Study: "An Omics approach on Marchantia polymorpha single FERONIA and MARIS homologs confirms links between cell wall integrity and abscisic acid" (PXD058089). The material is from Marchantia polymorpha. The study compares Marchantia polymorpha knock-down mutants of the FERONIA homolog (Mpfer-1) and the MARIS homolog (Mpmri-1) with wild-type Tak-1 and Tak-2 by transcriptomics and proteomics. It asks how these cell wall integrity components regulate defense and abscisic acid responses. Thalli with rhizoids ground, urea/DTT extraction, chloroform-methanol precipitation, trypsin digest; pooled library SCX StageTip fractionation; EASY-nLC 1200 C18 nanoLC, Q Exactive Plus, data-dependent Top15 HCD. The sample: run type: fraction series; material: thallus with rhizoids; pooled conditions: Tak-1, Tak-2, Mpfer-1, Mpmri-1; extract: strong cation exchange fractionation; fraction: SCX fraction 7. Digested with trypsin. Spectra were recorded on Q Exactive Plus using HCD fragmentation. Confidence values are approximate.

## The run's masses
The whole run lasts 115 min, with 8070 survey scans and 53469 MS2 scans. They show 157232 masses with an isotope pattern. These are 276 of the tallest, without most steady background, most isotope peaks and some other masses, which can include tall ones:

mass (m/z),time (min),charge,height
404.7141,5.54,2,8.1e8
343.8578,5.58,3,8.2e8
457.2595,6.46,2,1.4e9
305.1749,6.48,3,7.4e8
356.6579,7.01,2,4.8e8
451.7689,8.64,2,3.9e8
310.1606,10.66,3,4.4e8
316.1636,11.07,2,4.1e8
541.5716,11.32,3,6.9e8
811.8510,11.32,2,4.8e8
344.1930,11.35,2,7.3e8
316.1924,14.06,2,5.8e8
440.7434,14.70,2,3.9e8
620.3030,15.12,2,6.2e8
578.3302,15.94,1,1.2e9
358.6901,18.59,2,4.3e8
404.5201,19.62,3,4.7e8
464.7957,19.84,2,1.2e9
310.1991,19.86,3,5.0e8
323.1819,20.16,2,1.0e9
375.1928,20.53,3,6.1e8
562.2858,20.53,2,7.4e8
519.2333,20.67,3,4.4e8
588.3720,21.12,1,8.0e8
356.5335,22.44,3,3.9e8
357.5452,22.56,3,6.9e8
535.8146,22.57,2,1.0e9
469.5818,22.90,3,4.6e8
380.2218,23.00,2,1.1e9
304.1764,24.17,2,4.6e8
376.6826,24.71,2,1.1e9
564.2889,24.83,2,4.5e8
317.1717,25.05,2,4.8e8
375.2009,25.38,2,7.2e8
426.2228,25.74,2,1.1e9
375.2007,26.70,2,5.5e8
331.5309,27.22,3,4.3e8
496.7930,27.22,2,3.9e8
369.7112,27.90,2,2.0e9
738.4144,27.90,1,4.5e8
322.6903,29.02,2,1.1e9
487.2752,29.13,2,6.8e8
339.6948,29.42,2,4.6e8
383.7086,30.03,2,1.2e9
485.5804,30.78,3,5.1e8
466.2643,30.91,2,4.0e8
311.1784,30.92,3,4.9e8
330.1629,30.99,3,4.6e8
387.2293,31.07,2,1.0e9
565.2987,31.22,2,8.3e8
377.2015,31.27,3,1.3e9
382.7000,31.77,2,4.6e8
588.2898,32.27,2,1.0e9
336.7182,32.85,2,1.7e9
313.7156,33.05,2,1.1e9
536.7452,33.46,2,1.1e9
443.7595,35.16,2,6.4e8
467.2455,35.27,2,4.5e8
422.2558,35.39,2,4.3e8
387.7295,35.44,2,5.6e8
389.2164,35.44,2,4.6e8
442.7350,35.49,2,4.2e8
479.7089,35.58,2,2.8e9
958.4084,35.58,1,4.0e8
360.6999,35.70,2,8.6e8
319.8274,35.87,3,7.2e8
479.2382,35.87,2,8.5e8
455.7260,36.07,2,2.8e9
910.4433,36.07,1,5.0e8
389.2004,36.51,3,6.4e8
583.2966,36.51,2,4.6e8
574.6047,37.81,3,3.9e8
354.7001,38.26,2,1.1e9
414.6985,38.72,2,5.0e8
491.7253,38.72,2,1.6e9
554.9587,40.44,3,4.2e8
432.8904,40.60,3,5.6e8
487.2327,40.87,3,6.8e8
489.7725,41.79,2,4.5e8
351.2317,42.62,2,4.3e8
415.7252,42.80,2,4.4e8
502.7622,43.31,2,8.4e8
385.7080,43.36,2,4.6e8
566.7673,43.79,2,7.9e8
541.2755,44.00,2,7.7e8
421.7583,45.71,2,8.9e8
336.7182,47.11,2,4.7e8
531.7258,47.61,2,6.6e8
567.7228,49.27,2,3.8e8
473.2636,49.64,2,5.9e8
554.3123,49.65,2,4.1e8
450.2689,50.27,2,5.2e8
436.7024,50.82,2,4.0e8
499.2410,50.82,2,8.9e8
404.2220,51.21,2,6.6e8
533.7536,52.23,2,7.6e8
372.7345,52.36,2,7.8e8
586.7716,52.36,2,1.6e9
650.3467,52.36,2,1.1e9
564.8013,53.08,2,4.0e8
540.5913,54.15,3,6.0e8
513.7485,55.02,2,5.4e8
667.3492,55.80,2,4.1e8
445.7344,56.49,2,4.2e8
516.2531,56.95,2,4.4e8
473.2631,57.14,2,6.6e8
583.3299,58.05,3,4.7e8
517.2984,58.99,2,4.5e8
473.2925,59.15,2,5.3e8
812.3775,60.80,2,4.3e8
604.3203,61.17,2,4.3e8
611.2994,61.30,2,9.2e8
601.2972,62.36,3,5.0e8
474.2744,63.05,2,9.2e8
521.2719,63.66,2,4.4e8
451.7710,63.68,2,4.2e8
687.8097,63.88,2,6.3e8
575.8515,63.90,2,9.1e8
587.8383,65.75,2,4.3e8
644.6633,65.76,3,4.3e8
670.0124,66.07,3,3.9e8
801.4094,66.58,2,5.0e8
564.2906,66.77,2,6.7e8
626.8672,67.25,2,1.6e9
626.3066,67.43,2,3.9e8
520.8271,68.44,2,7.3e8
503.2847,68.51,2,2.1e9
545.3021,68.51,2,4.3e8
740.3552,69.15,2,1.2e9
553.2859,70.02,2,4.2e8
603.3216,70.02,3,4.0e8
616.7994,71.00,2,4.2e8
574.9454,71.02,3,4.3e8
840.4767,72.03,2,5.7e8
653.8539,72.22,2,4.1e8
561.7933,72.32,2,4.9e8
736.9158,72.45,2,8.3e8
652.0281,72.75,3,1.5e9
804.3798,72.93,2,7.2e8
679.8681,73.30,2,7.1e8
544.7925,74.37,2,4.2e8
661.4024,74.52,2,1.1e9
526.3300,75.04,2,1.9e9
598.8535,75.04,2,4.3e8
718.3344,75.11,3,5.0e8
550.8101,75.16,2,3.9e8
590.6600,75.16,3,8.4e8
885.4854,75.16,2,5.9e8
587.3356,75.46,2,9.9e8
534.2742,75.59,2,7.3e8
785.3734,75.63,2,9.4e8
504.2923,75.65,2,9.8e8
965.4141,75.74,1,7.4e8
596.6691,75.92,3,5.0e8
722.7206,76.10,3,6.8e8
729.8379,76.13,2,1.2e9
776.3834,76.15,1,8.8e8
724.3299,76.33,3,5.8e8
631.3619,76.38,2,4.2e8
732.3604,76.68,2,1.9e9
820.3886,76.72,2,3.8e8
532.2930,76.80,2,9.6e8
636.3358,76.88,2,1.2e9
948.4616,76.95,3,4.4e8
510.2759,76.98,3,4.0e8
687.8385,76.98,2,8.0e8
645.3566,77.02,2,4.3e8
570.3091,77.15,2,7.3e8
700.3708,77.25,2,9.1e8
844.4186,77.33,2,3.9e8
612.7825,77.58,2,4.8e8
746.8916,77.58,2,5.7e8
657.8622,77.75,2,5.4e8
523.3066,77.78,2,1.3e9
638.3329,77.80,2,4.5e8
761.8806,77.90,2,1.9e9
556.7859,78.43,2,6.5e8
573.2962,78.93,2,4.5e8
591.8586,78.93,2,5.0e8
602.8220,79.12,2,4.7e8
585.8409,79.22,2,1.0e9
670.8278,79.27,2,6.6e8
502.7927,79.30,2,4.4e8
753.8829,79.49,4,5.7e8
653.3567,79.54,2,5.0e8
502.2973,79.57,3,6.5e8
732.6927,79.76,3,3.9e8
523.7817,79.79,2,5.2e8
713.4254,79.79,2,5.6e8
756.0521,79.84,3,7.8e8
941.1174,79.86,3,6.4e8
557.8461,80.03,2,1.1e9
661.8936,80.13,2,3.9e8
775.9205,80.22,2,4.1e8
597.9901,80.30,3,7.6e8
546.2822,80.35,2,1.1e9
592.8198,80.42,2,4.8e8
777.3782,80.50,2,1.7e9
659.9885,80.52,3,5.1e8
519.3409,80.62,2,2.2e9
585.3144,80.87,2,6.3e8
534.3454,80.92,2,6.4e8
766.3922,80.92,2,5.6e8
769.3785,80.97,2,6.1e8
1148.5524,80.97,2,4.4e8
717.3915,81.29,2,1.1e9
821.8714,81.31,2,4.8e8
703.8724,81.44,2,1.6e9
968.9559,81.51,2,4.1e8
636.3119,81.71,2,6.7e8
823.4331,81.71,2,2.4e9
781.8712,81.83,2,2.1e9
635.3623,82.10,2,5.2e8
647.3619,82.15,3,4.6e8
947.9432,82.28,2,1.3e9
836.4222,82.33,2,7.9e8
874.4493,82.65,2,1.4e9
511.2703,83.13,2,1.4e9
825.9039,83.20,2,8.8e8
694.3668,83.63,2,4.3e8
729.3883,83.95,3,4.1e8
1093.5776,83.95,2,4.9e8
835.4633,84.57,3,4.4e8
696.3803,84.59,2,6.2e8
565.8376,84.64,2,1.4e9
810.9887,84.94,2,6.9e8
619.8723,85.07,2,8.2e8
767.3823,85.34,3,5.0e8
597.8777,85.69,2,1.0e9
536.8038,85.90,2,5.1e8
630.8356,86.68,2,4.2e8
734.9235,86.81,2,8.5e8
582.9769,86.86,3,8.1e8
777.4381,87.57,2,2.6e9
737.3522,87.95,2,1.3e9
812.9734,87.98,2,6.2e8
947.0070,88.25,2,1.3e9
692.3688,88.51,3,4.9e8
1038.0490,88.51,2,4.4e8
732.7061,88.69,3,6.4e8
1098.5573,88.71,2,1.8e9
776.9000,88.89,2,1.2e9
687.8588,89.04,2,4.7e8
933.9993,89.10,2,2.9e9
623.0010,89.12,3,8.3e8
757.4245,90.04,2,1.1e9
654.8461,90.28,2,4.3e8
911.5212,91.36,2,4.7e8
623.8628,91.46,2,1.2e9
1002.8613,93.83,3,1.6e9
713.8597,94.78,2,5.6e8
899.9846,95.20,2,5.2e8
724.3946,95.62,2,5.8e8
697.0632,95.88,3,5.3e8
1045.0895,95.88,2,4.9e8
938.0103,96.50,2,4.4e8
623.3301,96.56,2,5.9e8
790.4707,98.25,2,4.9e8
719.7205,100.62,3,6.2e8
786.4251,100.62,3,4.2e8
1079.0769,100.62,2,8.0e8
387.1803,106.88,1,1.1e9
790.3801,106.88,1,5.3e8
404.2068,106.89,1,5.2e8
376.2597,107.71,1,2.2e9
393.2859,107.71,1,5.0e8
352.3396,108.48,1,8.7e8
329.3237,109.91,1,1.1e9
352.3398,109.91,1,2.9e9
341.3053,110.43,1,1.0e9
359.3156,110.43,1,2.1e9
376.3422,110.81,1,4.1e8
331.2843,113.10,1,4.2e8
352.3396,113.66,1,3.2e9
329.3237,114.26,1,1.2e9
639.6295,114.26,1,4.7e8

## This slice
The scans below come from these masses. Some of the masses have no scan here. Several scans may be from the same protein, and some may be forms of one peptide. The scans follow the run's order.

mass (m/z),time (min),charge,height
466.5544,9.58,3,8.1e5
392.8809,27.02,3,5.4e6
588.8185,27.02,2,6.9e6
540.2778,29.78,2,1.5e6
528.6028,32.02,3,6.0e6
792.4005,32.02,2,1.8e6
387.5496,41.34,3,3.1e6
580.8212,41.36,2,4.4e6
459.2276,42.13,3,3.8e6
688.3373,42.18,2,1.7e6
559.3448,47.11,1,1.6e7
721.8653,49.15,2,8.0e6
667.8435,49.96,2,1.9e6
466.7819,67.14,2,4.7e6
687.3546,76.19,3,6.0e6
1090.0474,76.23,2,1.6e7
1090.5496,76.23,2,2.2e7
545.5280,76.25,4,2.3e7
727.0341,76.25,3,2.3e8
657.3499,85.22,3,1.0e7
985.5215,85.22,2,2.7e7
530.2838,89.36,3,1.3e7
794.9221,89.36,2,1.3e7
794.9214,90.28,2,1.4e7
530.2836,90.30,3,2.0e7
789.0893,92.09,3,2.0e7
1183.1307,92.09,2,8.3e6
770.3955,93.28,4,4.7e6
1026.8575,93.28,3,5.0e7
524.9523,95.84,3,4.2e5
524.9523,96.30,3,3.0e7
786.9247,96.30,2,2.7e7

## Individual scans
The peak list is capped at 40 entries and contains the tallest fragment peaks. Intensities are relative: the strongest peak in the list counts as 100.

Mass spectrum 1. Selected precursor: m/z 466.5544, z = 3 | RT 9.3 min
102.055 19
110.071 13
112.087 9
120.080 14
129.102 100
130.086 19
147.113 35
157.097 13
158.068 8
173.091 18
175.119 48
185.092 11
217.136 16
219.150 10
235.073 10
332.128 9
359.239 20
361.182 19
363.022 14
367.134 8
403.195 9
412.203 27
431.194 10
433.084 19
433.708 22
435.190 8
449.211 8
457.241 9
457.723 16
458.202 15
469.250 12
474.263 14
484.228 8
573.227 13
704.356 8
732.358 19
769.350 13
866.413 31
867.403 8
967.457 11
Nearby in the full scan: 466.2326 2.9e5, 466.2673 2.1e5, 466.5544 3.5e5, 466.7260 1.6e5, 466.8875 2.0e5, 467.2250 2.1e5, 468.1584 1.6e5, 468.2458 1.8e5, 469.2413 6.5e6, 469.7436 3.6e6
Proposed peptide: PSM(+15.99)VTPGNEHGQK
Assignment confidence: very high
Explained peaks:
y(1)	147.113
y(4)	469.250
y(7)	769.350
y(8)	866.413
y(8)^2+	433.708
y(9)	967.457
y(9)^2+	484.228
b(2)	185.092
b(3)	332.128
b(4)	431.194
y(1)-H2O	129.102
y(1)-NH3	130.086
a(2)	157.097
internal SM(+15.99)VT	435.190
immonium E	102.055
immonium H	110.071

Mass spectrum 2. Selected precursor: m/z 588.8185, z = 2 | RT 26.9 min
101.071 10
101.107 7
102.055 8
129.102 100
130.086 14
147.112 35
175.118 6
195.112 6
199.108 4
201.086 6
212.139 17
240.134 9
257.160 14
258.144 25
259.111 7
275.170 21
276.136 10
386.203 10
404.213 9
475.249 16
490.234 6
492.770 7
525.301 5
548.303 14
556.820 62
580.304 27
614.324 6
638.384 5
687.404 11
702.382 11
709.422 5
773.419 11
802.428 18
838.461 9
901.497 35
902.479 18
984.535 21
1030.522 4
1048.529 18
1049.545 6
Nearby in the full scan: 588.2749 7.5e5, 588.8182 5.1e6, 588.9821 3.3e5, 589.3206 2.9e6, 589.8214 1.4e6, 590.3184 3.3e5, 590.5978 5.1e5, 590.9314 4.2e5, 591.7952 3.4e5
Proposed peptide: KM(+15.99)VDVLAEQK
Assignment confidence: very high
Explained peaks:
y(1)	147.112
y(2)	275.170
y(3)	404.213
y(4)	475.249
y(6)	687.404
y(7)	802.428
y(8)	901.497
y(9)	1048.529
b(2)	276.136
b(4)	490.234
b(6)	702.382
b(7)	773.419
b(9)	1030.522
y(1)-H2O	129.102
y(1)-NH3	130.086
y(2)-H2O	257.160
y(2)-NH3	258.144
y(3)-H2O	386.203
y(9)-CH4SO	984.535
b(2)-CH4SO	212.139
b(2)-NH3	259.111
b(5)-CH4SO	525.301
b(6)-CH4SO	638.384
b(7)-CH4SO	709.422
b(8)-CH4SO	838.461
a(1)	101.107
prec-CH4SO^2+	556.820
prec-NH3^2+	580.304
internal AE	201.086
immonium Q	101.071
immonium E	102.055

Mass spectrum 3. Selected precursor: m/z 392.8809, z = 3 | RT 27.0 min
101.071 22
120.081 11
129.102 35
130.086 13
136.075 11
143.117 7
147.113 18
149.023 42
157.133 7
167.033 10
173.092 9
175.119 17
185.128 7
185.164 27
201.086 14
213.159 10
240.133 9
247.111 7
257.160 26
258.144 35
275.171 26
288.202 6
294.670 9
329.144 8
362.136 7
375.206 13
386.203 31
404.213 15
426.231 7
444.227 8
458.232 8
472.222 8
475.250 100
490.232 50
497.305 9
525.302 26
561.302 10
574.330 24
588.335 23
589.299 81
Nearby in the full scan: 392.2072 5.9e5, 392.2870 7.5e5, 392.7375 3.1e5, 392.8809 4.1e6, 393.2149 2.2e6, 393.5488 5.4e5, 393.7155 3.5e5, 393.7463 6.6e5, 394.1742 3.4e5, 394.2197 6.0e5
The same neutral mass as scan 2, in a different charge state and at about the same time. The peaks in common include that scan's b(4), y(1), y(2), y(3) and y(4).
Proposed peptide: KM(+15.99)VDVLAEQK
Assignment confidence: very high
Explained peaks:
y(1)	147.113
y(2)	275.171
y(3)	404.213
y(4)	475.250
y(5)	588.335
y(5)^2+	294.670
b(3)	375.206
b(4)	490.232
b(5)	589.299
y(1)-H2O	129.102
y(1)-NH3	130.086
y(2)-H2O	257.160
y(2)-NH3	258.144
y(3)-H2O	386.203
b(4)-CH4SO	426.231
b(4)-H2O	472.222
b(5)-CH4SO	525.302
a(5)	561.302
internal LA-CO	157.133
internal AE-CO	173.092
internal LA	185.128
internal VL-CO	185.164
internal AE	201.086
internal VL	213.159
internal M(+15.99)V	247.111
internal AEQ	329.144
internal M(+15.99)VD	362.136
immonium Q	101.071

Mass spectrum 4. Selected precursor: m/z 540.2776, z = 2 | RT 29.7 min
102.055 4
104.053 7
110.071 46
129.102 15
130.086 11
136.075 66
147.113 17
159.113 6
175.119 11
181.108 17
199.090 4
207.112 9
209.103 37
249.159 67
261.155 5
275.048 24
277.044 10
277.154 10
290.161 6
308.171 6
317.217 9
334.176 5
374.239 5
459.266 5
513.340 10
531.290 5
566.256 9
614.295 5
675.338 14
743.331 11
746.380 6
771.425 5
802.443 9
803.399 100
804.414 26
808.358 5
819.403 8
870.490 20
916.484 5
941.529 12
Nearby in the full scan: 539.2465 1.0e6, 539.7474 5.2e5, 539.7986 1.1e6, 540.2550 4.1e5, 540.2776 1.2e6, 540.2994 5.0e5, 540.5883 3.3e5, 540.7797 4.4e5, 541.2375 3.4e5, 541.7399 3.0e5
Proposed peptide: YIGASEQGVR
Assignment confidence: very high
Explained peaks:
y(1)	175.119
y(4)	459.266
y(6)	675.338
y(7)	746.380
y(8)	803.399
y(9)	916.484
b(2)	277.154
b(3)	334.176
a(2)	249.159
immonium E	102.055
immonium Y	136.075
Likely also present: HAVEEPVGIK (2+), giving y(1) 147.113, b(2) 209.103, b(3) 308.171, y(3) 317.217, y(5) 513.340, b(5) 566.256, y(7) 771.425, b(8) 819.403, y(8) 870.490, y(9) 941.529

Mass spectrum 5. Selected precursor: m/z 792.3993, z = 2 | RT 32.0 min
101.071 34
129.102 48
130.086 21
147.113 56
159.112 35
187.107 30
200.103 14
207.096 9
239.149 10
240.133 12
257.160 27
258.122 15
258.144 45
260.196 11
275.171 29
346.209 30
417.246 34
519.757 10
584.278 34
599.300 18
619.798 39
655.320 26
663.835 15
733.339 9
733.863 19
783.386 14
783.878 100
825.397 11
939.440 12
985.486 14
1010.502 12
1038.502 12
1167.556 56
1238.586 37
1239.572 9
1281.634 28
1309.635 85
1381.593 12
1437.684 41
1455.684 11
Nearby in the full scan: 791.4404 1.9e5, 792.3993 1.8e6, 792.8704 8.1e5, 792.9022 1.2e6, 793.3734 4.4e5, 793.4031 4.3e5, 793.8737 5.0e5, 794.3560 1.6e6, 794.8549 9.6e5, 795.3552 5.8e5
Proposed peptide: AWQGRPENVEAAQK
Assignment confidence: very high
Explained peaks:
y(1)	147.113
y(2)	275.171
y(3)	346.209
y(4)	417.246
y(9)	985.486
y(12)^2+	663.835
b(2)	258.122
b(5)	599.300
b(7)	825.397
b(8)	939.440
b(9)	1038.502
b(9)^2+	519.757
b(10)	1167.556
b(10)^2+	584.278
b(11)	1238.586
b(11)^2+	619.798
b(12)	1309.635
b(12)^2+	655.320
b(13)	1437.684
y(1)-H2O	129.102
y(1)-NH3	130.086
y(2)-H2O	257.160
y(2)-NH3	258.144
a(12)	1281.634
prec-H2O^2+	783.386
prec-NH3^2+	783.878
internal AQ	200.103
immonium Q	101.071

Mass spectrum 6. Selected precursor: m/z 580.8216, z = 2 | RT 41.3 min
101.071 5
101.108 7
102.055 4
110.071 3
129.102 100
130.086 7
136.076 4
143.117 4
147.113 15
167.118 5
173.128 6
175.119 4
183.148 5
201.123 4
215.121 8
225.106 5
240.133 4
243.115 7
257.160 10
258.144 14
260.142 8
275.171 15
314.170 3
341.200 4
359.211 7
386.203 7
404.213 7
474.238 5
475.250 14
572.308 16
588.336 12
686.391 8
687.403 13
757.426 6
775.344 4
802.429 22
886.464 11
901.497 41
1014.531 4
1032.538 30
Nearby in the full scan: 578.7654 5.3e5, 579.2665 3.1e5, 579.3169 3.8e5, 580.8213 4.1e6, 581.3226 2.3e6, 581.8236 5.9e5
Against scan 3, this peptide measures about 15.99 Da lighter. Shared peaks include that scan's y(1), y(2), y(3), y(4) and y(5). Shifted by that mass: scan 3's b(3) to 359.211, b(4) to 474.238.
Proposed peptide: KMVDVLAEQK
Assignment confidence: very high
Explained peaks:
y(1)	147.113
y(2)	275.171
y(3)	404.213
y(4)	475.250
y(5)	588.336
y(6)	687.403
y(7)	802.429
y(8)	901.497
y(9)	1032.538
b(2)	260.142
b(3)	359.211
b(4)	474.238
b(6)	686.391
b(7)	757.426
b(8)	886.464
b(9)	1014.531
y(1)-H2O	129.102
y(1)-NH3	130.086
y(2)-H2O	257.160
y(2)-NH3	258.144
y(3)-H2O	386.203
b(2)-NH3	243.115
b(3)-H2O	341.200
a(1)	101.108
prec-NH3^2+	572.308
internal VDV	314.170
immonium Q	101.071
immonium E	102.055

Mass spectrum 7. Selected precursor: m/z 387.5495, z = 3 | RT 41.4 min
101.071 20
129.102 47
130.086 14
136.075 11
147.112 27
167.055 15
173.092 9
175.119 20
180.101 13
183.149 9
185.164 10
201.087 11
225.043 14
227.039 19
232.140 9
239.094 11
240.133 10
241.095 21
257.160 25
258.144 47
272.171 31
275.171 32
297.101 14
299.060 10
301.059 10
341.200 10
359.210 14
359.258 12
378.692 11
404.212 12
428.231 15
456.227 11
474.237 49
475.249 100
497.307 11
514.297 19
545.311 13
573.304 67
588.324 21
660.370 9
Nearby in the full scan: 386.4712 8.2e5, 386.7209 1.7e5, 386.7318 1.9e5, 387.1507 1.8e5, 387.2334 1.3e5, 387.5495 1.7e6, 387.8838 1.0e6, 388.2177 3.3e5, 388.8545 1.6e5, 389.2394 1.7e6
Same neutral mass as scan 6, in a different charge state and at about the same time. The peaks in common include scan 6's b(3), b(4), y(1), y(2), y(3) and y(4).
Proposed peptide: KMVDVLAEQK
Assignment confidence: very high
Explained peaks:
y(1)	147.112
y(2)	275.171
y(3)	404.212
y(4)	475.249
b(3)	359.210
b(4)	474.237
b(5)	573.304
y(1)-H2O	129.102
y(1)-NH3	130.086
y(2)-H2O	257.160
y(2)-NH3	258.144
b(3)-H2O	341.200
b(4)-H2O	456.227
a(5)	545.311
internal AE-CO	173.092
internal AE	201.087
immonium Q	101.071

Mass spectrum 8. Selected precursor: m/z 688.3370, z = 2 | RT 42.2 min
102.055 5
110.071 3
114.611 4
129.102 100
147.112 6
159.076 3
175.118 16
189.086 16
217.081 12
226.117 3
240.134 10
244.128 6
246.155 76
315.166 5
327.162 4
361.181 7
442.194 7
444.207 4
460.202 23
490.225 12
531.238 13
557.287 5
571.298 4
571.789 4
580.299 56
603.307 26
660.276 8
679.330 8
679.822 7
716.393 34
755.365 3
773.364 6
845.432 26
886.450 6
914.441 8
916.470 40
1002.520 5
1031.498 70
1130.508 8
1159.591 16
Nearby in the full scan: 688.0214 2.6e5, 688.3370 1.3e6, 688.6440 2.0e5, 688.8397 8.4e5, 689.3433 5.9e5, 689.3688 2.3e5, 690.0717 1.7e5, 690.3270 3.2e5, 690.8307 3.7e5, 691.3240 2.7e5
Proposed peptide: SEKDAELLEDAR
Assignment confidence: very high
Explained peaks:
y(1)	175.118
y(2)	246.155
y(3)	361.181
y(4)	490.225
y(5)	603.307
y(6)	716.393
y(7)	845.432
y(8)	916.470
y(9)	1031.498
y(10)	1159.591
y(10)^2+	580.299
b(2)	217.081
b(4)	460.202
b(5)	531.238
b(6)	660.276
b(7)	773.364
b(8)	886.450
b(10)	1130.508
y(10)-H2O^2+	571.298
y(10)-NH3^2+	571.789
b(3)-H2O	327.162
b(4)-H2O	442.194
a(2)	189.086
prec-H2O^2+	679.330
prec-NH3^2+	679.822
internal KD	244.128
internal KDA	315.166
internal EKDA	444.207
immonium E	102.055

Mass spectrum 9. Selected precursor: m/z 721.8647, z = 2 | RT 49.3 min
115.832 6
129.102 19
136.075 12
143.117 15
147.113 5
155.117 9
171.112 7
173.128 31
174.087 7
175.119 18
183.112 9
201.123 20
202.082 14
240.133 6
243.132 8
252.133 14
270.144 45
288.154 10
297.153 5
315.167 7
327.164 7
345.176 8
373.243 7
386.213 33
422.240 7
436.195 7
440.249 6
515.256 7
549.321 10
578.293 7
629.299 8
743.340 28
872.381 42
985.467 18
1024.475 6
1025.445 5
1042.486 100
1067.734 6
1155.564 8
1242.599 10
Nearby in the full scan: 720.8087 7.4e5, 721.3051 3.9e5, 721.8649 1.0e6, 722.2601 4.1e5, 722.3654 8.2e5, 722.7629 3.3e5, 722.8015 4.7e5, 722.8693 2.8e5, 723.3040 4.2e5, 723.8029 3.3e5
Proposed peptide: LSSIGLENNEPNR
Assignment confidence: very high
Explained peaks:
y(1)	175.119
y(3)	386.213
y(4)	515.256
y(5)	629.299
y(6)	743.340
y(7)	872.381
y(8)	985.467
y(9)	1042.486
y(10)	1155.564
y(10)^2+	578.293
y(11)	1242.599
b(2)	201.123
b(3)	288.154
y(9)-H2O	1024.475
b(2)-H2O	183.112
b(3)-H2O	270.144
b(5)-H2O	440.249
a(2)	173.128
internal IG-CO	143.117
internal IG	171.112
internal LE	243.132
internal SSIG	345.176

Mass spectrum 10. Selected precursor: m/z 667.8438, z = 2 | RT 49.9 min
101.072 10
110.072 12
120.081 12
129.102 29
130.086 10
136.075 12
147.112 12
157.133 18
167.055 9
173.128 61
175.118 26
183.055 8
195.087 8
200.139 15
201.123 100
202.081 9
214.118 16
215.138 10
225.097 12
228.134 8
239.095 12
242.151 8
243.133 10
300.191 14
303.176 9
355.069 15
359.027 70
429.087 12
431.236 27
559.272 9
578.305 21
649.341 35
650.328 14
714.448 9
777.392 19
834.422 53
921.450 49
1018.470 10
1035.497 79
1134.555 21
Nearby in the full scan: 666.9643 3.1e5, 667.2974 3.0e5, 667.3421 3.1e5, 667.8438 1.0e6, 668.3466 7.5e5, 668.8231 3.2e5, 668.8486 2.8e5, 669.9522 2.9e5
Proposed peptide: SLVNSGQAFGAQR
Assignment confidence: very high
Explained peaks:
y(1)	175.118
y(2)	303.176
y(4)	431.236
y(5)	578.305
y(6)	649.341
y(7)	777.392
y(8)	834.422
y(9)	921.450
y(10)	1035.497
y(11)	1134.555
b(2)	201.123
b(3)	300.191
y(10)-NH3	1018.470
y(11)-NH3^2+	559.272
a(2)	173.128
internal NS	202.081
internal VN	214.118
immonium Q	101.072
immonium F	120.081

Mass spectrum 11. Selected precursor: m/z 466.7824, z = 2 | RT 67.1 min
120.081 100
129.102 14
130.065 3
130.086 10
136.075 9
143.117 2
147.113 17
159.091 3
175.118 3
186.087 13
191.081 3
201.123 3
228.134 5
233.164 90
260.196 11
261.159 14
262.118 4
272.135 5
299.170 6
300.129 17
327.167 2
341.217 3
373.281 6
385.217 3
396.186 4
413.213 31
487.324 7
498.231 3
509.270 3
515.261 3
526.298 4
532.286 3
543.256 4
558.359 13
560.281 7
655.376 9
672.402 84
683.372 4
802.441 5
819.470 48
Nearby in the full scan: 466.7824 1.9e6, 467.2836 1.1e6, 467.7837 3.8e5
Proposed peptide: LFNANLIK
Assignment confidence: very high
Explained peaks:
y(1)	147.113
y(2)	260.196
y(3)	373.281
y(4)	487.324
y(5)	558.359
y(6)	672.402
y(7)	819.470
b(2)	261.159
b(5)	560.281
y(1)-H2O	129.102
y(1)-NH3	130.086
y(6)-NH3	655.376
y(7)-NH3	802.441
b(5)-NH3	543.256
a(2)	233.164
a(5)	532.286
internal NA	186.087
internal NL	228.134
internal FN	262.118
internal ANL	299.170
internal NAN	300.129
internal NLI	341.217
internal NANL	413.213
immonium F	120.081

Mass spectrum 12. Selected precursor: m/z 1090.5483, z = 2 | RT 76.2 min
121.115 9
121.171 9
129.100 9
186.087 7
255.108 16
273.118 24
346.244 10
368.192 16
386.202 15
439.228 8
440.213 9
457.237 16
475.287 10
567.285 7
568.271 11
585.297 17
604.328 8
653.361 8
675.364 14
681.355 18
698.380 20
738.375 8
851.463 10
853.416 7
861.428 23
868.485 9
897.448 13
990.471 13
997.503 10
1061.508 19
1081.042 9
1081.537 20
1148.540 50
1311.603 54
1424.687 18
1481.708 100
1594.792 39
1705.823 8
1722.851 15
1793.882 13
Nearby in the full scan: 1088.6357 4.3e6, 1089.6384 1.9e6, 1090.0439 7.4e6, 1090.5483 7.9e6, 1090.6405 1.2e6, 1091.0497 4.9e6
Proposed peptide: ANSLAQLGLYSAEGEAEEAKK as its M+1 isotope
Assignment confidence: very high
Explained peaks:
y(3)	346.244
y(4)	475.287
y(5)	604.328
y(6)	675.364
y(8)	861.428
y(9)	990.471
y(10)	1061.508
y(11)	1148.540
y(12)	1311.603
y(13)	1424.687
y(14)	1481.708
y(15)	1594.792
y(16)	1722.851
y(17)	1793.882
y(17)^2+	897.448
y(19)^2+	997.503
b(2)	186.087
b(3)	273.118
b(4)	386.202
b(5)	457.237
b(6)	585.297
b(7)	698.380
b(9)	868.485
y(16)-NH3	1705.823
y(16)-NH3^2+	853.416
b(3)-H2O	255.108
b(4)-H2O	368.192
b(5)-H2O	439.228
b(5)-NH3	440.213
b(6)-H2O	567.285
b(6)-NH3	568.271
b(7)-NH3	681.355
b(8)-NH3	738.375
b(9)-NH3	851.463
prec-H2O^2+	1081.042
prec-NH3^2+	1081.537

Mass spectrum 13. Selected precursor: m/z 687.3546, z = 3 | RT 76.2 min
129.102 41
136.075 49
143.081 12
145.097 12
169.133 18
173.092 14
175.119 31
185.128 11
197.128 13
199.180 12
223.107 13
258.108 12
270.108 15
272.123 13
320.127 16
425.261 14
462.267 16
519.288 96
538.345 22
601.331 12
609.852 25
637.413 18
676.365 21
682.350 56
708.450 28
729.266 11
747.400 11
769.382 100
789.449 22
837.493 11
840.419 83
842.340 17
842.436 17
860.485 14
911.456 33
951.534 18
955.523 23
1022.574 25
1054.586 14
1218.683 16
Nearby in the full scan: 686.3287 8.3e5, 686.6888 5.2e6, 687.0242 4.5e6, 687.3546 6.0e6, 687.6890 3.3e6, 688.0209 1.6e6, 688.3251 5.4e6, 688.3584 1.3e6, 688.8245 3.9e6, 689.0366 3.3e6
Proposed peptide: SPDDQEGIPVANEAVIHIR
Assignment confidence: very high
Explained peaks:
y(1)	175.119
y(3)	425.261
y(4)	538.345
y(5)	637.413
y(6)	708.450
y(7)	837.493
y(8)	951.534
y(9)	1022.574
y(11)	1218.683
y(11)^2+	609.852
b(7)	729.266
y(11)-NH3^2+	601.331
a(3)	272.123

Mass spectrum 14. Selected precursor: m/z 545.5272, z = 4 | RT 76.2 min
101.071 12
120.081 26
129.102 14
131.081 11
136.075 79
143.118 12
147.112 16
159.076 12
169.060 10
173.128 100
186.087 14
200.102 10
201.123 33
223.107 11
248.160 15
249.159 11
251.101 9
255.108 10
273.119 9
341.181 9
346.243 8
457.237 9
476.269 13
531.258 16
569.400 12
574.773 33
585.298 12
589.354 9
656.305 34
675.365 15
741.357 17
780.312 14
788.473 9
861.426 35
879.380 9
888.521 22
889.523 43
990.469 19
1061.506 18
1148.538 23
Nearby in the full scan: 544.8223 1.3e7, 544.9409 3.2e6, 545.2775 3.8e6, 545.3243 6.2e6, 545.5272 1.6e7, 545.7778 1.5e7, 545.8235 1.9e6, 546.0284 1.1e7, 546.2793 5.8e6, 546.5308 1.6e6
Proposed peptide: ANSLAQLGLYSAEGEAEEAKK
Assignment confidence: very high
Explained peaks:
y(1)	147.112
y(3)	346.243
y(6)	675.365
y(8)	861.426
y(9)	990.469
y(10)	1061.506
y(10)^2+	531.258
y(11)	1148.538
y(11)^2+	574.773
y(12)^2+	656.305
y(14)^2+	741.357
b(2)	186.087
b(3)	273.119
b(5)	457.237
b(6)	585.298
y(1)-H2O	129.102
b(2)-NH3	169.060
b(3)-H2O	255.108
internal SA-CO	131.081
internal SA	159.076
internal SL-CO	173.128
internal AQ	200.102
internal SL	201.123
internal YS-CO	223.107
internal YS	251.101
immonium Q	101.071
immonium Y	136.075

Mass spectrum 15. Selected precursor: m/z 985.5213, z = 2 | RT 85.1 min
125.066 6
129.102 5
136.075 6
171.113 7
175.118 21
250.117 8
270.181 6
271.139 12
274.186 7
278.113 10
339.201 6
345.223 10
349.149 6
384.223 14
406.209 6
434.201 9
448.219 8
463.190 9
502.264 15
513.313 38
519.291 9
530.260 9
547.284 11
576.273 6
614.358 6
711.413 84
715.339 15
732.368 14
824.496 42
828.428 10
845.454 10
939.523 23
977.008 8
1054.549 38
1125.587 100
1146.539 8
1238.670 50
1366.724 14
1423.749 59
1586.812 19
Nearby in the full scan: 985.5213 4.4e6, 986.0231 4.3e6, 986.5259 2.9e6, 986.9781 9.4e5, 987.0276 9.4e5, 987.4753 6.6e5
Proposed peptide: IGVNYGQIADDLPTPAAVR
Assignment confidence: very high
Explained peaks:
y(1)	175.118
y(2)	274.186
y(3)	345.223
y(5)	513.313
y(6)	614.358
y(7)	711.413
y(8)	824.496
y(9)	939.523
y(10)	1054.549
y(11)	1125.587
y(12)	1238.670
y(13)	1366.724
y(14)	1423.749
y(15)	1586.812
b(2)	171.113
b(3)	270.181
b(4)	384.223
b(5)	547.284
b(7)	732.368
b(8)	845.454
b(11)	1146.539
b(5)-NH3	530.260
b(7)-NH3	715.339
b(8)-NH3	828.428
a(5)	519.291
prec-NH3^2+	977.008
internal NY-CO	250.117
internal GVN	271.139
internal NY	278.113
internal PAAV	339.201
internal YGQ	349.149
internal GVNY	434.201
internal NYGQ	463.190
immonium Y	136.075

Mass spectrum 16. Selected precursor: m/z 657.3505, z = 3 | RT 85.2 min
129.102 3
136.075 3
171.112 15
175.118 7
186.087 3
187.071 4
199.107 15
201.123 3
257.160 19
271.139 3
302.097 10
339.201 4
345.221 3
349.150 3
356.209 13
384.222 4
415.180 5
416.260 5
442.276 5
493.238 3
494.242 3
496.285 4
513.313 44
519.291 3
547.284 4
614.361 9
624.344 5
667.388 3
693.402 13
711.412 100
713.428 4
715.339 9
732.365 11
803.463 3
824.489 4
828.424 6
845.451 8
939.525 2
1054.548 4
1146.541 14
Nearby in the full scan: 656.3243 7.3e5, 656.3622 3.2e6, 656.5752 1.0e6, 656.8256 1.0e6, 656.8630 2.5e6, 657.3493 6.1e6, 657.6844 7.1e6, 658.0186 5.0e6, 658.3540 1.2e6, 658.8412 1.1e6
The same neutral mass as scan 15, in a different charge state and at about the same time. Shared peaks include scan 15's y(1), y(3), y(5), y(6), y(7), y(8), y(9) and y(10).
Proposed peptide: IGVNYGQIADDLPTPAAVR
Assignment confidence: very high
Explained peaks:
y(1)	175.118
y(3)	345.221
y(4)	416.260
y(5)	513.313
y(5)^2+	257.160
y(6)	614.361
y(7)	711.412
y(7)^2+	356.209
y(8)	824.489
y(9)	939.525
y(10)	1054.548
b(2)	171.112
b(4)	384.222
b(5)	547.284
b(7)	732.365
b(8)	845.451
b(11)	1146.541
y(5)-NH3	496.285
y(7)-H2O	693.402
b(7)-NH3	715.339
b(8)-NH3	828.424
a(5)	519.291
internal GQ	186.087
internal AD	187.071
internal PT	199.107
internal GVN	271.139
internal ADD	302.097
internal PAAV	339.201
internal YGQ	349.150
internal IADD	415.180
immonium Y	136.075

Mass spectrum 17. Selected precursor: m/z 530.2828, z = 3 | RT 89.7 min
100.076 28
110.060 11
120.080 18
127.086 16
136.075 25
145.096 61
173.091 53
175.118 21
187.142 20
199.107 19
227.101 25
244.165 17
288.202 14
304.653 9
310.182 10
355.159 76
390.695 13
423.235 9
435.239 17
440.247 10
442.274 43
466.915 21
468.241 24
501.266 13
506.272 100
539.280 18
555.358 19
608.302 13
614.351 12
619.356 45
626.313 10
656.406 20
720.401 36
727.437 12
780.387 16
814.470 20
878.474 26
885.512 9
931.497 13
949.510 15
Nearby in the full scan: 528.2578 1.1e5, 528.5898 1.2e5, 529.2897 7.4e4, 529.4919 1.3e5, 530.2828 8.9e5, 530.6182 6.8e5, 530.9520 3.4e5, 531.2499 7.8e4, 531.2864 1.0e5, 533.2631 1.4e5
Proposed peptide: ATPEQIASATLAM(+15.99)LR
Assignment confidence: very high
Explained peaks:
y(1)	175.118
y(2)	288.202
y(3)	435.239
y(4)	506.272
y(5)	619.356
y(5)^2+	310.182
y(6)	720.401
y(8)	878.474
y(9)	949.510
b(2)	173.091
y(4)-CH4SO	442.274
y(5)-CH4SO	555.358
y(6)-CH4SO	656.406
y(7)-CH4SO	727.437
y(8)-CH4SO	814.470
y(9)-CH4SO	885.512
y(9)-H2O	931.497
b(8)-H2O	780.387
a(2)	145.096
internal TP	199.107
internal PE	227.101
internal PEQ	355.159
internal PEQI	468.241
internal PEQIA	539.280
internal PEQIAS	626.313

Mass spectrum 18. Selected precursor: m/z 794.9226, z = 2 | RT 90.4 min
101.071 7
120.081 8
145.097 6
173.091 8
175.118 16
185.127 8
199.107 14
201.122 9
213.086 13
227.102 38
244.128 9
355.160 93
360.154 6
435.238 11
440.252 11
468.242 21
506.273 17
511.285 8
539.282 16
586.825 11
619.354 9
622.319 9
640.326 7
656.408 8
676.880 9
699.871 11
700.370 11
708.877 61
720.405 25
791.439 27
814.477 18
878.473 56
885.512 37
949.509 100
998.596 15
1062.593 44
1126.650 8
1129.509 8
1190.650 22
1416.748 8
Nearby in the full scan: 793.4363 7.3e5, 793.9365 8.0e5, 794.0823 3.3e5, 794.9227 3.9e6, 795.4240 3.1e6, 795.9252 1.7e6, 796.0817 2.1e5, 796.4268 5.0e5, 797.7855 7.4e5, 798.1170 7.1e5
Same neutral mass as scan 17, in a different charge state. Recurring here: that scan's b(2), y(1), y(3), y(4), y(5), y(6), y(8) and y(9).
Proposed peptide: ATPEQIASATLAM(+15.99)LR
Assignment confidence: very high
Explained peaks:
y(1)	175.118
y(3)	435.238
y(4)	506.273
y(5)	619.354
y(6)	720.405
y(7)	791.439
y(8)	878.473
y(9)	949.509
y(10)	1062.593
y(11)	1190.650
y(13)	1416.748
y(13)^2+	708.877
b(2)	173.091
b(6)	640.326
y(6)-CH4SO	656.408
y(8)-CH4SO	814.477
y(9)-CH4SO	885.512
y(10)-CH4SO	998.596
y(11)-CH4SO	1126.650
y(11)-H2O^2+	586.825
y(13)-CH4SO^2+	676.880
y(13)-H2O^2+	699.871
y(13)-NH3^2+	700.370
b(6)-H2O	622.319
a(2)	145.097
internal IA	185.127
internal TP	199.107
internal PE	227.102
internal PEQ	355.160
internal PEQI	468.242
internal PEQIA	539.282
immonium Q	101.071

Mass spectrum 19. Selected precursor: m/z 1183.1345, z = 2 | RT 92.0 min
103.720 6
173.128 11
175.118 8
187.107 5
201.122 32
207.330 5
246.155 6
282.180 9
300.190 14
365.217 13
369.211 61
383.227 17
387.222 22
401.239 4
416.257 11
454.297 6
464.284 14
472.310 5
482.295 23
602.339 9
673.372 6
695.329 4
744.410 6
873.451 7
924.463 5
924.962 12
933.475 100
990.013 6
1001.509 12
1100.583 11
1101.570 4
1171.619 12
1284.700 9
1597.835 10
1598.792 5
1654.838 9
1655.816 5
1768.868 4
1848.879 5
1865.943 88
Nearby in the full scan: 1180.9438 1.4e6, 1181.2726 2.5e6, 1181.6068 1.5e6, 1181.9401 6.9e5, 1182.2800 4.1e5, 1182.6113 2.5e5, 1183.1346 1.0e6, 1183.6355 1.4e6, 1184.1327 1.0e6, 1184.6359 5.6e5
Proposed peptide: TVVSIPNGPSELAVQEAAWGLAR
Assignment confidence: very high
Explained peaks:
y(1)	175.118
y(2)	246.155
y(4)	416.257
y(5)	602.339
y(6)	673.372
y(7)	744.410
y(8)	873.451
y(9)	1001.509
y(10)	1100.583
y(11)	1171.619
y(12)	1284.700
y(15)	1597.835
y(16)	1654.838
y(17)	1768.868
y(18)	1865.943
y(18)^2+	933.475
y(19)^2+	990.013
b(2)	201.122
b(3)	300.190
b(4)	387.222
y(18)-H2O^2+	924.463
y(18)-NH3^2+	924.962
b(3)-H2O	282.180
b(4)-H2O	369.211
b(5)-H2O	482.295
a(2)	173.128
internal VS	187.107

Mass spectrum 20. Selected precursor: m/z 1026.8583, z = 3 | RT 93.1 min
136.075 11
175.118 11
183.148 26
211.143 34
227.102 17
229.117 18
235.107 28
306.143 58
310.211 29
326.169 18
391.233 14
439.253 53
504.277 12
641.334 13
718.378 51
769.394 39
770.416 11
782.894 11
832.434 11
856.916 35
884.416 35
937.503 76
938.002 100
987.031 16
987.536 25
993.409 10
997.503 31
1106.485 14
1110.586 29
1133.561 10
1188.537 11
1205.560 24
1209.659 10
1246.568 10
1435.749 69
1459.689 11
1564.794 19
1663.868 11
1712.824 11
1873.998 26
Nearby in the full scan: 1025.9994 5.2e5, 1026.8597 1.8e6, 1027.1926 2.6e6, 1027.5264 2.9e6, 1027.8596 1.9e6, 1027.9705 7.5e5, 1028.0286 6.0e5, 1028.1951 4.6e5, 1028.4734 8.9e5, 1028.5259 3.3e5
Proposed peptide: YAAIC(+57.02)QDNGLVPIVEPEVLLDGAHSIER
Assignment confidence: very high
Explained peaks:
y(1)	175.118
y(4)	504.277
y(5)	641.334
y(7)	769.394
y(8)	884.416
y(9)	997.503
y(10)	1110.586
y(11)	1209.659
y(13)	1435.749
y(13)^2+	718.378
y(14)	1564.794
y(14)^2+	782.894
y(15)	1663.868
y(15)^2+	832.434
y(17)	1873.998
y(17)^2+	937.503
y(18)^2+	987.031
b(2)	235.107
b(3)	306.143
b(9)	993.409
b(10)	1106.485
b(11)	1205.560
b(11)-NH3	1188.537
internal PI-CO	183.148
internal PI	211.143
internal EP	227.102
internal VE	229.117
internal LVP	310.211
internal VEP	326.169
internal PIVE	439.253
immonium Y	136.075
y(17)^2+ 13C	938.002
y(18)^2+ 13C	987.536

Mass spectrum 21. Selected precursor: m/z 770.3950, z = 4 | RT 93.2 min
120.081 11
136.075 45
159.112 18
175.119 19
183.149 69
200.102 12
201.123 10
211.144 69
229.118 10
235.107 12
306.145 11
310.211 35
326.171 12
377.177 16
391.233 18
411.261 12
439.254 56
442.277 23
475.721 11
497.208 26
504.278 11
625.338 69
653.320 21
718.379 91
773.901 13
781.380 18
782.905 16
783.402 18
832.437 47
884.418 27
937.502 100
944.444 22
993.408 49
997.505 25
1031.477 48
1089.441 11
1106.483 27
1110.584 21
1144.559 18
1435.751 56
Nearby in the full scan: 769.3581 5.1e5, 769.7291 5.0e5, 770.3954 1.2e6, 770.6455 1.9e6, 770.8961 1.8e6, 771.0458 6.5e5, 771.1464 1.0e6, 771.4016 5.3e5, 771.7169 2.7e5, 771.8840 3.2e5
Same neutral mass as scan 20, in a different charge state and at about the same time. The peaks in common include scan 20's y(8), y(9), y(10), y(13), y(13)^2+, y(14)^2+, y(15)^2+ and y(17)^2+.
Proposed peptide: YAAIC(+57.02)QDNGLVPIVEPEVLLDGAHSIER
Assignment confidence: high
Explained peaks:
y(1)	175.119
y(4)	504.278
y(8)	884.418
y(9)	997.505
y(10)	1110.584
y(13)	1435.751
y(13)^2+	718.379
y(14)^2+	782.905
y(15)^2+	832.437
y(17)^2+	937.502
y(17)^3+	625.338
b(2)	235.107
b(3)	306.145
b(9)	993.408
b(10)	1106.483
y(14)-H2O^2+	773.901
internal PI-CO	183.149
internal SI	201.123
internal PI	211.144
internal VE	229.118
internal LVP	310.211
internal VEP	326.171
internal PIVE	439.254
immonium Y	136.075
y(14)^2+ 13C	783.402

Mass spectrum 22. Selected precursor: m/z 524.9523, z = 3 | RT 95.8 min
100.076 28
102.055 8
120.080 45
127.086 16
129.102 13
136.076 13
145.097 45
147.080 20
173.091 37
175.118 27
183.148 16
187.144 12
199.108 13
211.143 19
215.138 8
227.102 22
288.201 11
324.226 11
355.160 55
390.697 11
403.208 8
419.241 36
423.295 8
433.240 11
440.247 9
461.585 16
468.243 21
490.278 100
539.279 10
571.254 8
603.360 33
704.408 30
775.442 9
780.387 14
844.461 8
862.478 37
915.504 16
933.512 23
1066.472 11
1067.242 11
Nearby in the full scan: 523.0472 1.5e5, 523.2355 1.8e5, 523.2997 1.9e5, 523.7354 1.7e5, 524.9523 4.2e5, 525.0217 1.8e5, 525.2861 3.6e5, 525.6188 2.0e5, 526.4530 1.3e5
Against scan 17, this peptide measures about 15.99 Da lighter. The peaks in common include scan 17's b(2), y(1) and y(2). Moved by the same mass: that scan's y(3) to 419.241, y(4) to 490.278, y(5) to 603.360, y(6) to 704.408, y(8) to 862.478.
Proposed peptide: ATPEQIASATLAMLR
Assignment confidence: very high
Explained peaks:
y(1)	175.118
y(2)	288.201
y(3)	419.241
y(4)	490.278
y(5)	603.360
y(6)	704.408
y(7)	775.442
y(8)	862.478
y(9)	933.512
b(2)	173.091
y(8)-H2O	844.461
y(9)-H2O	915.504
b(8)-H2O	780.387
a(2)	145.097
internal TL-CO	187.144
internal TP	199.108
internal TL	215.138
internal PE	227.102
internal PEQ	355.160
internal PEQI	468.243
internal PEQIA	539.279
immonium E	102.055

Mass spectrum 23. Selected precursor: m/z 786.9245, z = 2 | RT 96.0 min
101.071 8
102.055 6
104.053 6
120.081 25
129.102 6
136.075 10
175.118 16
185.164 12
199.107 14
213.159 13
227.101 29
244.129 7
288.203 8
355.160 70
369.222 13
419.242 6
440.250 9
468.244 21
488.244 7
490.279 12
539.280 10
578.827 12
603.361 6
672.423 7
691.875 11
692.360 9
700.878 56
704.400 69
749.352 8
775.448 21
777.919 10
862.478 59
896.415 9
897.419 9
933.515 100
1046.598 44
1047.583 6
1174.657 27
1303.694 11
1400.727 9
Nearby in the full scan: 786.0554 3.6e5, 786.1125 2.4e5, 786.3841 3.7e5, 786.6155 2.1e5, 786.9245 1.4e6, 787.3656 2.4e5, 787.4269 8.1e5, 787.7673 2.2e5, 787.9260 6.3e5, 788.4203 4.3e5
The same neutral mass as scan 22, in a different charge state and at about the same time. The peaks in common include that scan's y(1), y(2), y(3), y(4), y(5), y(7), y(8) and y(9).
Proposed peptide: ATPEQIASATLAMLR
Assignment confidence: very high
Explained peaks:
y(1)	175.118
y(2)	288.203
y(3)	419.242
y(4)	490.279
y(5)	603.361
y(7)	775.448
y(8)	862.478
y(9)	933.515
y(10)	1046.598
y(11)	1174.657
y(12)	1303.694
y(13)^2+	700.878
y(11)-H2O^2+	578.827
y(13)-H2O^2+	691.875
y(13)-NH3^2+	692.360
prec-H2O^2+	777.919
internal TP	199.107
internal PE	227.101
internal PEQ	355.160
internal PEQI	468.244
internal PEQIA	539.280
immonium Q	101.071
immonium E	102.055
immonium M	104.053

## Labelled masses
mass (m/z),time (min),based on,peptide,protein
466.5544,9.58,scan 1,PSM(+15.99)VTPGNEHGQK,Fructose-bisphosphate aldolase (A0A176VZC8)
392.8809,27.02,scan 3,KM(+15.99)VDVLAEQK,Fructose-bisphosphate aldolase (A0A176VZC8)
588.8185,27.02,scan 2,KM(+15.99)VDVLAEQK,Fructose-bisphosphate aldolase (A0A176VZC8)
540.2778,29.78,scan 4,YIGASEQGVR,Peroxisomal ATPase PEX1 (A0A176W391)
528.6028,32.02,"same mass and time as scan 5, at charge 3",AWQGRPENVEAAQK,Fructose-bisphosphate aldolase (A0A176VZC8)
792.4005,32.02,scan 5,AWQGRPENVEAAQK,Fructose-bisphosphate aldolase (A0A176VZC8)
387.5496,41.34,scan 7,KMVDVLAEQK,Fructose-bisphosphate aldolase (A0A176VZC8)
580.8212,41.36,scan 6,KMVDVLAEQK,Fructose-bisphosphate aldolase (A0A176VZC8)
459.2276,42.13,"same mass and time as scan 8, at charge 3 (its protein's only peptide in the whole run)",SEKDAELLEDAR,GATA-type transcription activator N-terminal domain-containing protein (A0AAF6BI88) (rests on one peptide)
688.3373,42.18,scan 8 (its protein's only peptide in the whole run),SEKDAELLEDAR,GATA-type transcription activator N-terminal domain-containing protein (A0AAF6BI88) (rests on one peptide)
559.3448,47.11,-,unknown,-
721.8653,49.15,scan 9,LSSIGLENNEPNR,Fructose-bisphosphate aldolase (A0A176VZC8)
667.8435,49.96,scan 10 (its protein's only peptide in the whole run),SLVNSGQAFGAQR,Uncharacterized protein (A0A176WSV0) (rests on one peptide)
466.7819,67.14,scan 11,LFNANLIK,"glucan endo-1,3-beta-D-glucosidase (A0A176WAE4)"
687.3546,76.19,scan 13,SPDDQEGIPVANEAVIHIR,Peroxisomal ATPase PEX1 (A0A176W391)
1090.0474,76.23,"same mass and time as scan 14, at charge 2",ANSLAQLGLYSAEGEAEEAKK,Fructose-bisphosphate aldolase (A0A176VZC8)
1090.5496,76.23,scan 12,ANSLAQLGLYSAEGEAEEAKK as its M+1 isotope,Fructose-bisphosphate aldolase (A0A176VZC8)
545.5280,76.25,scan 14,ANSLAQLGLYSAEGEAEEAKK,Fructose-bisphosphate aldolase (A0A176VZC8)
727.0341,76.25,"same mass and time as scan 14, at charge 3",ANSLAQLGLYSAEGEAEEAKK,Fructose-bisphosphate aldolase (A0A176VZC8)
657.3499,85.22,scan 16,IGVNYGQIADDLPTPAAVR,"glucan endo-1,3-beta-D-glucosidase (A0A176WAE4)"
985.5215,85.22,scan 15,IGVNYGQIADDLPTPAAVR,"glucan endo-1,3-beta-D-glucosidase (A0A176WAE4)"
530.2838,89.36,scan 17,ATPEQIASATLAM(+15.99)LR,Fructose-bisphosphate aldolase (A0A176VZC8)
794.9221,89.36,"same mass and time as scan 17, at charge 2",ATPEQIASATLAM(+15.99)LR,Fructose-bisphosphate aldolase (A0A176VZC8)
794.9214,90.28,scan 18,ATPEQIASATLAM(+15.99)LR,Fructose-bisphosphate aldolase (A0A176VZC8)
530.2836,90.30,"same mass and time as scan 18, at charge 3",ATPEQIASATLAM(+15.99)LR,Fructose-bisphosphate aldolase (A0A176VZC8)
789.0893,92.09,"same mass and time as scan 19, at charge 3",TVVSIPNGPSELAVQEAAWGLAR,Fructose-bisphosphate aldolase (A0A176VZC8)
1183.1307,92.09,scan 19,TVVSIPNGPSELAVQEAAWGLAR,Fructose-bisphosphate aldolase (A0A176VZC8)
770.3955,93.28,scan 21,YAAIC(+57.02)QDNGLVPIVEPEVLLDGAHSIER,Fructose-bisphosphate aldolase (A0A176VZC8)
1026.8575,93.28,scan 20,YAAIC(+57.02)QDNGLVPIVEPEVLLDGAHSIER,Fructose-bisphosphate aldolase (A0A176VZC8)
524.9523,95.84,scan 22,ATPEQIASATLAMLR,Fructose-bisphosphate aldolase (A0A176VZC8)
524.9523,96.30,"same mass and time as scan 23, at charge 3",ATPEQIASATLAMLR,Fructose-bisphosphate aldolase (A0A176VZC8)
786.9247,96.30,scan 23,ATPEQIASATLAMLR,Fructose-bisphosphate aldolase (A0A176VZC8)

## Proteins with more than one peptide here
- Scans 1, 2, 3, 5, 6, 7, 9, 12, 14, 17, 18, 19, 20, 21, 22 and 23: 8 peptides of Fructose-bisphosphate aldolase (AXG93_3457s1020, A0A176VZC8). These scans cover residues 81-93, 129-138, 186-236, 266-293, 346-359 and 367-387 of its 557 residues.
- Scans 4 and 13: 2 peptides of Peroxisomal ATPase PEX1 (AXG93_900s1090, A0A176W391). These scans cover residues 474-492 and 1019-1028 of its 1237 residues.
- Scans 11, 15 and 16: 2 peptides of glucan endo-1,3-beta-D-glucosidase (AXG93_1112s1360, A0A176WAE4). These scans cover residues 26-44 and 284-291 of its 351 residues.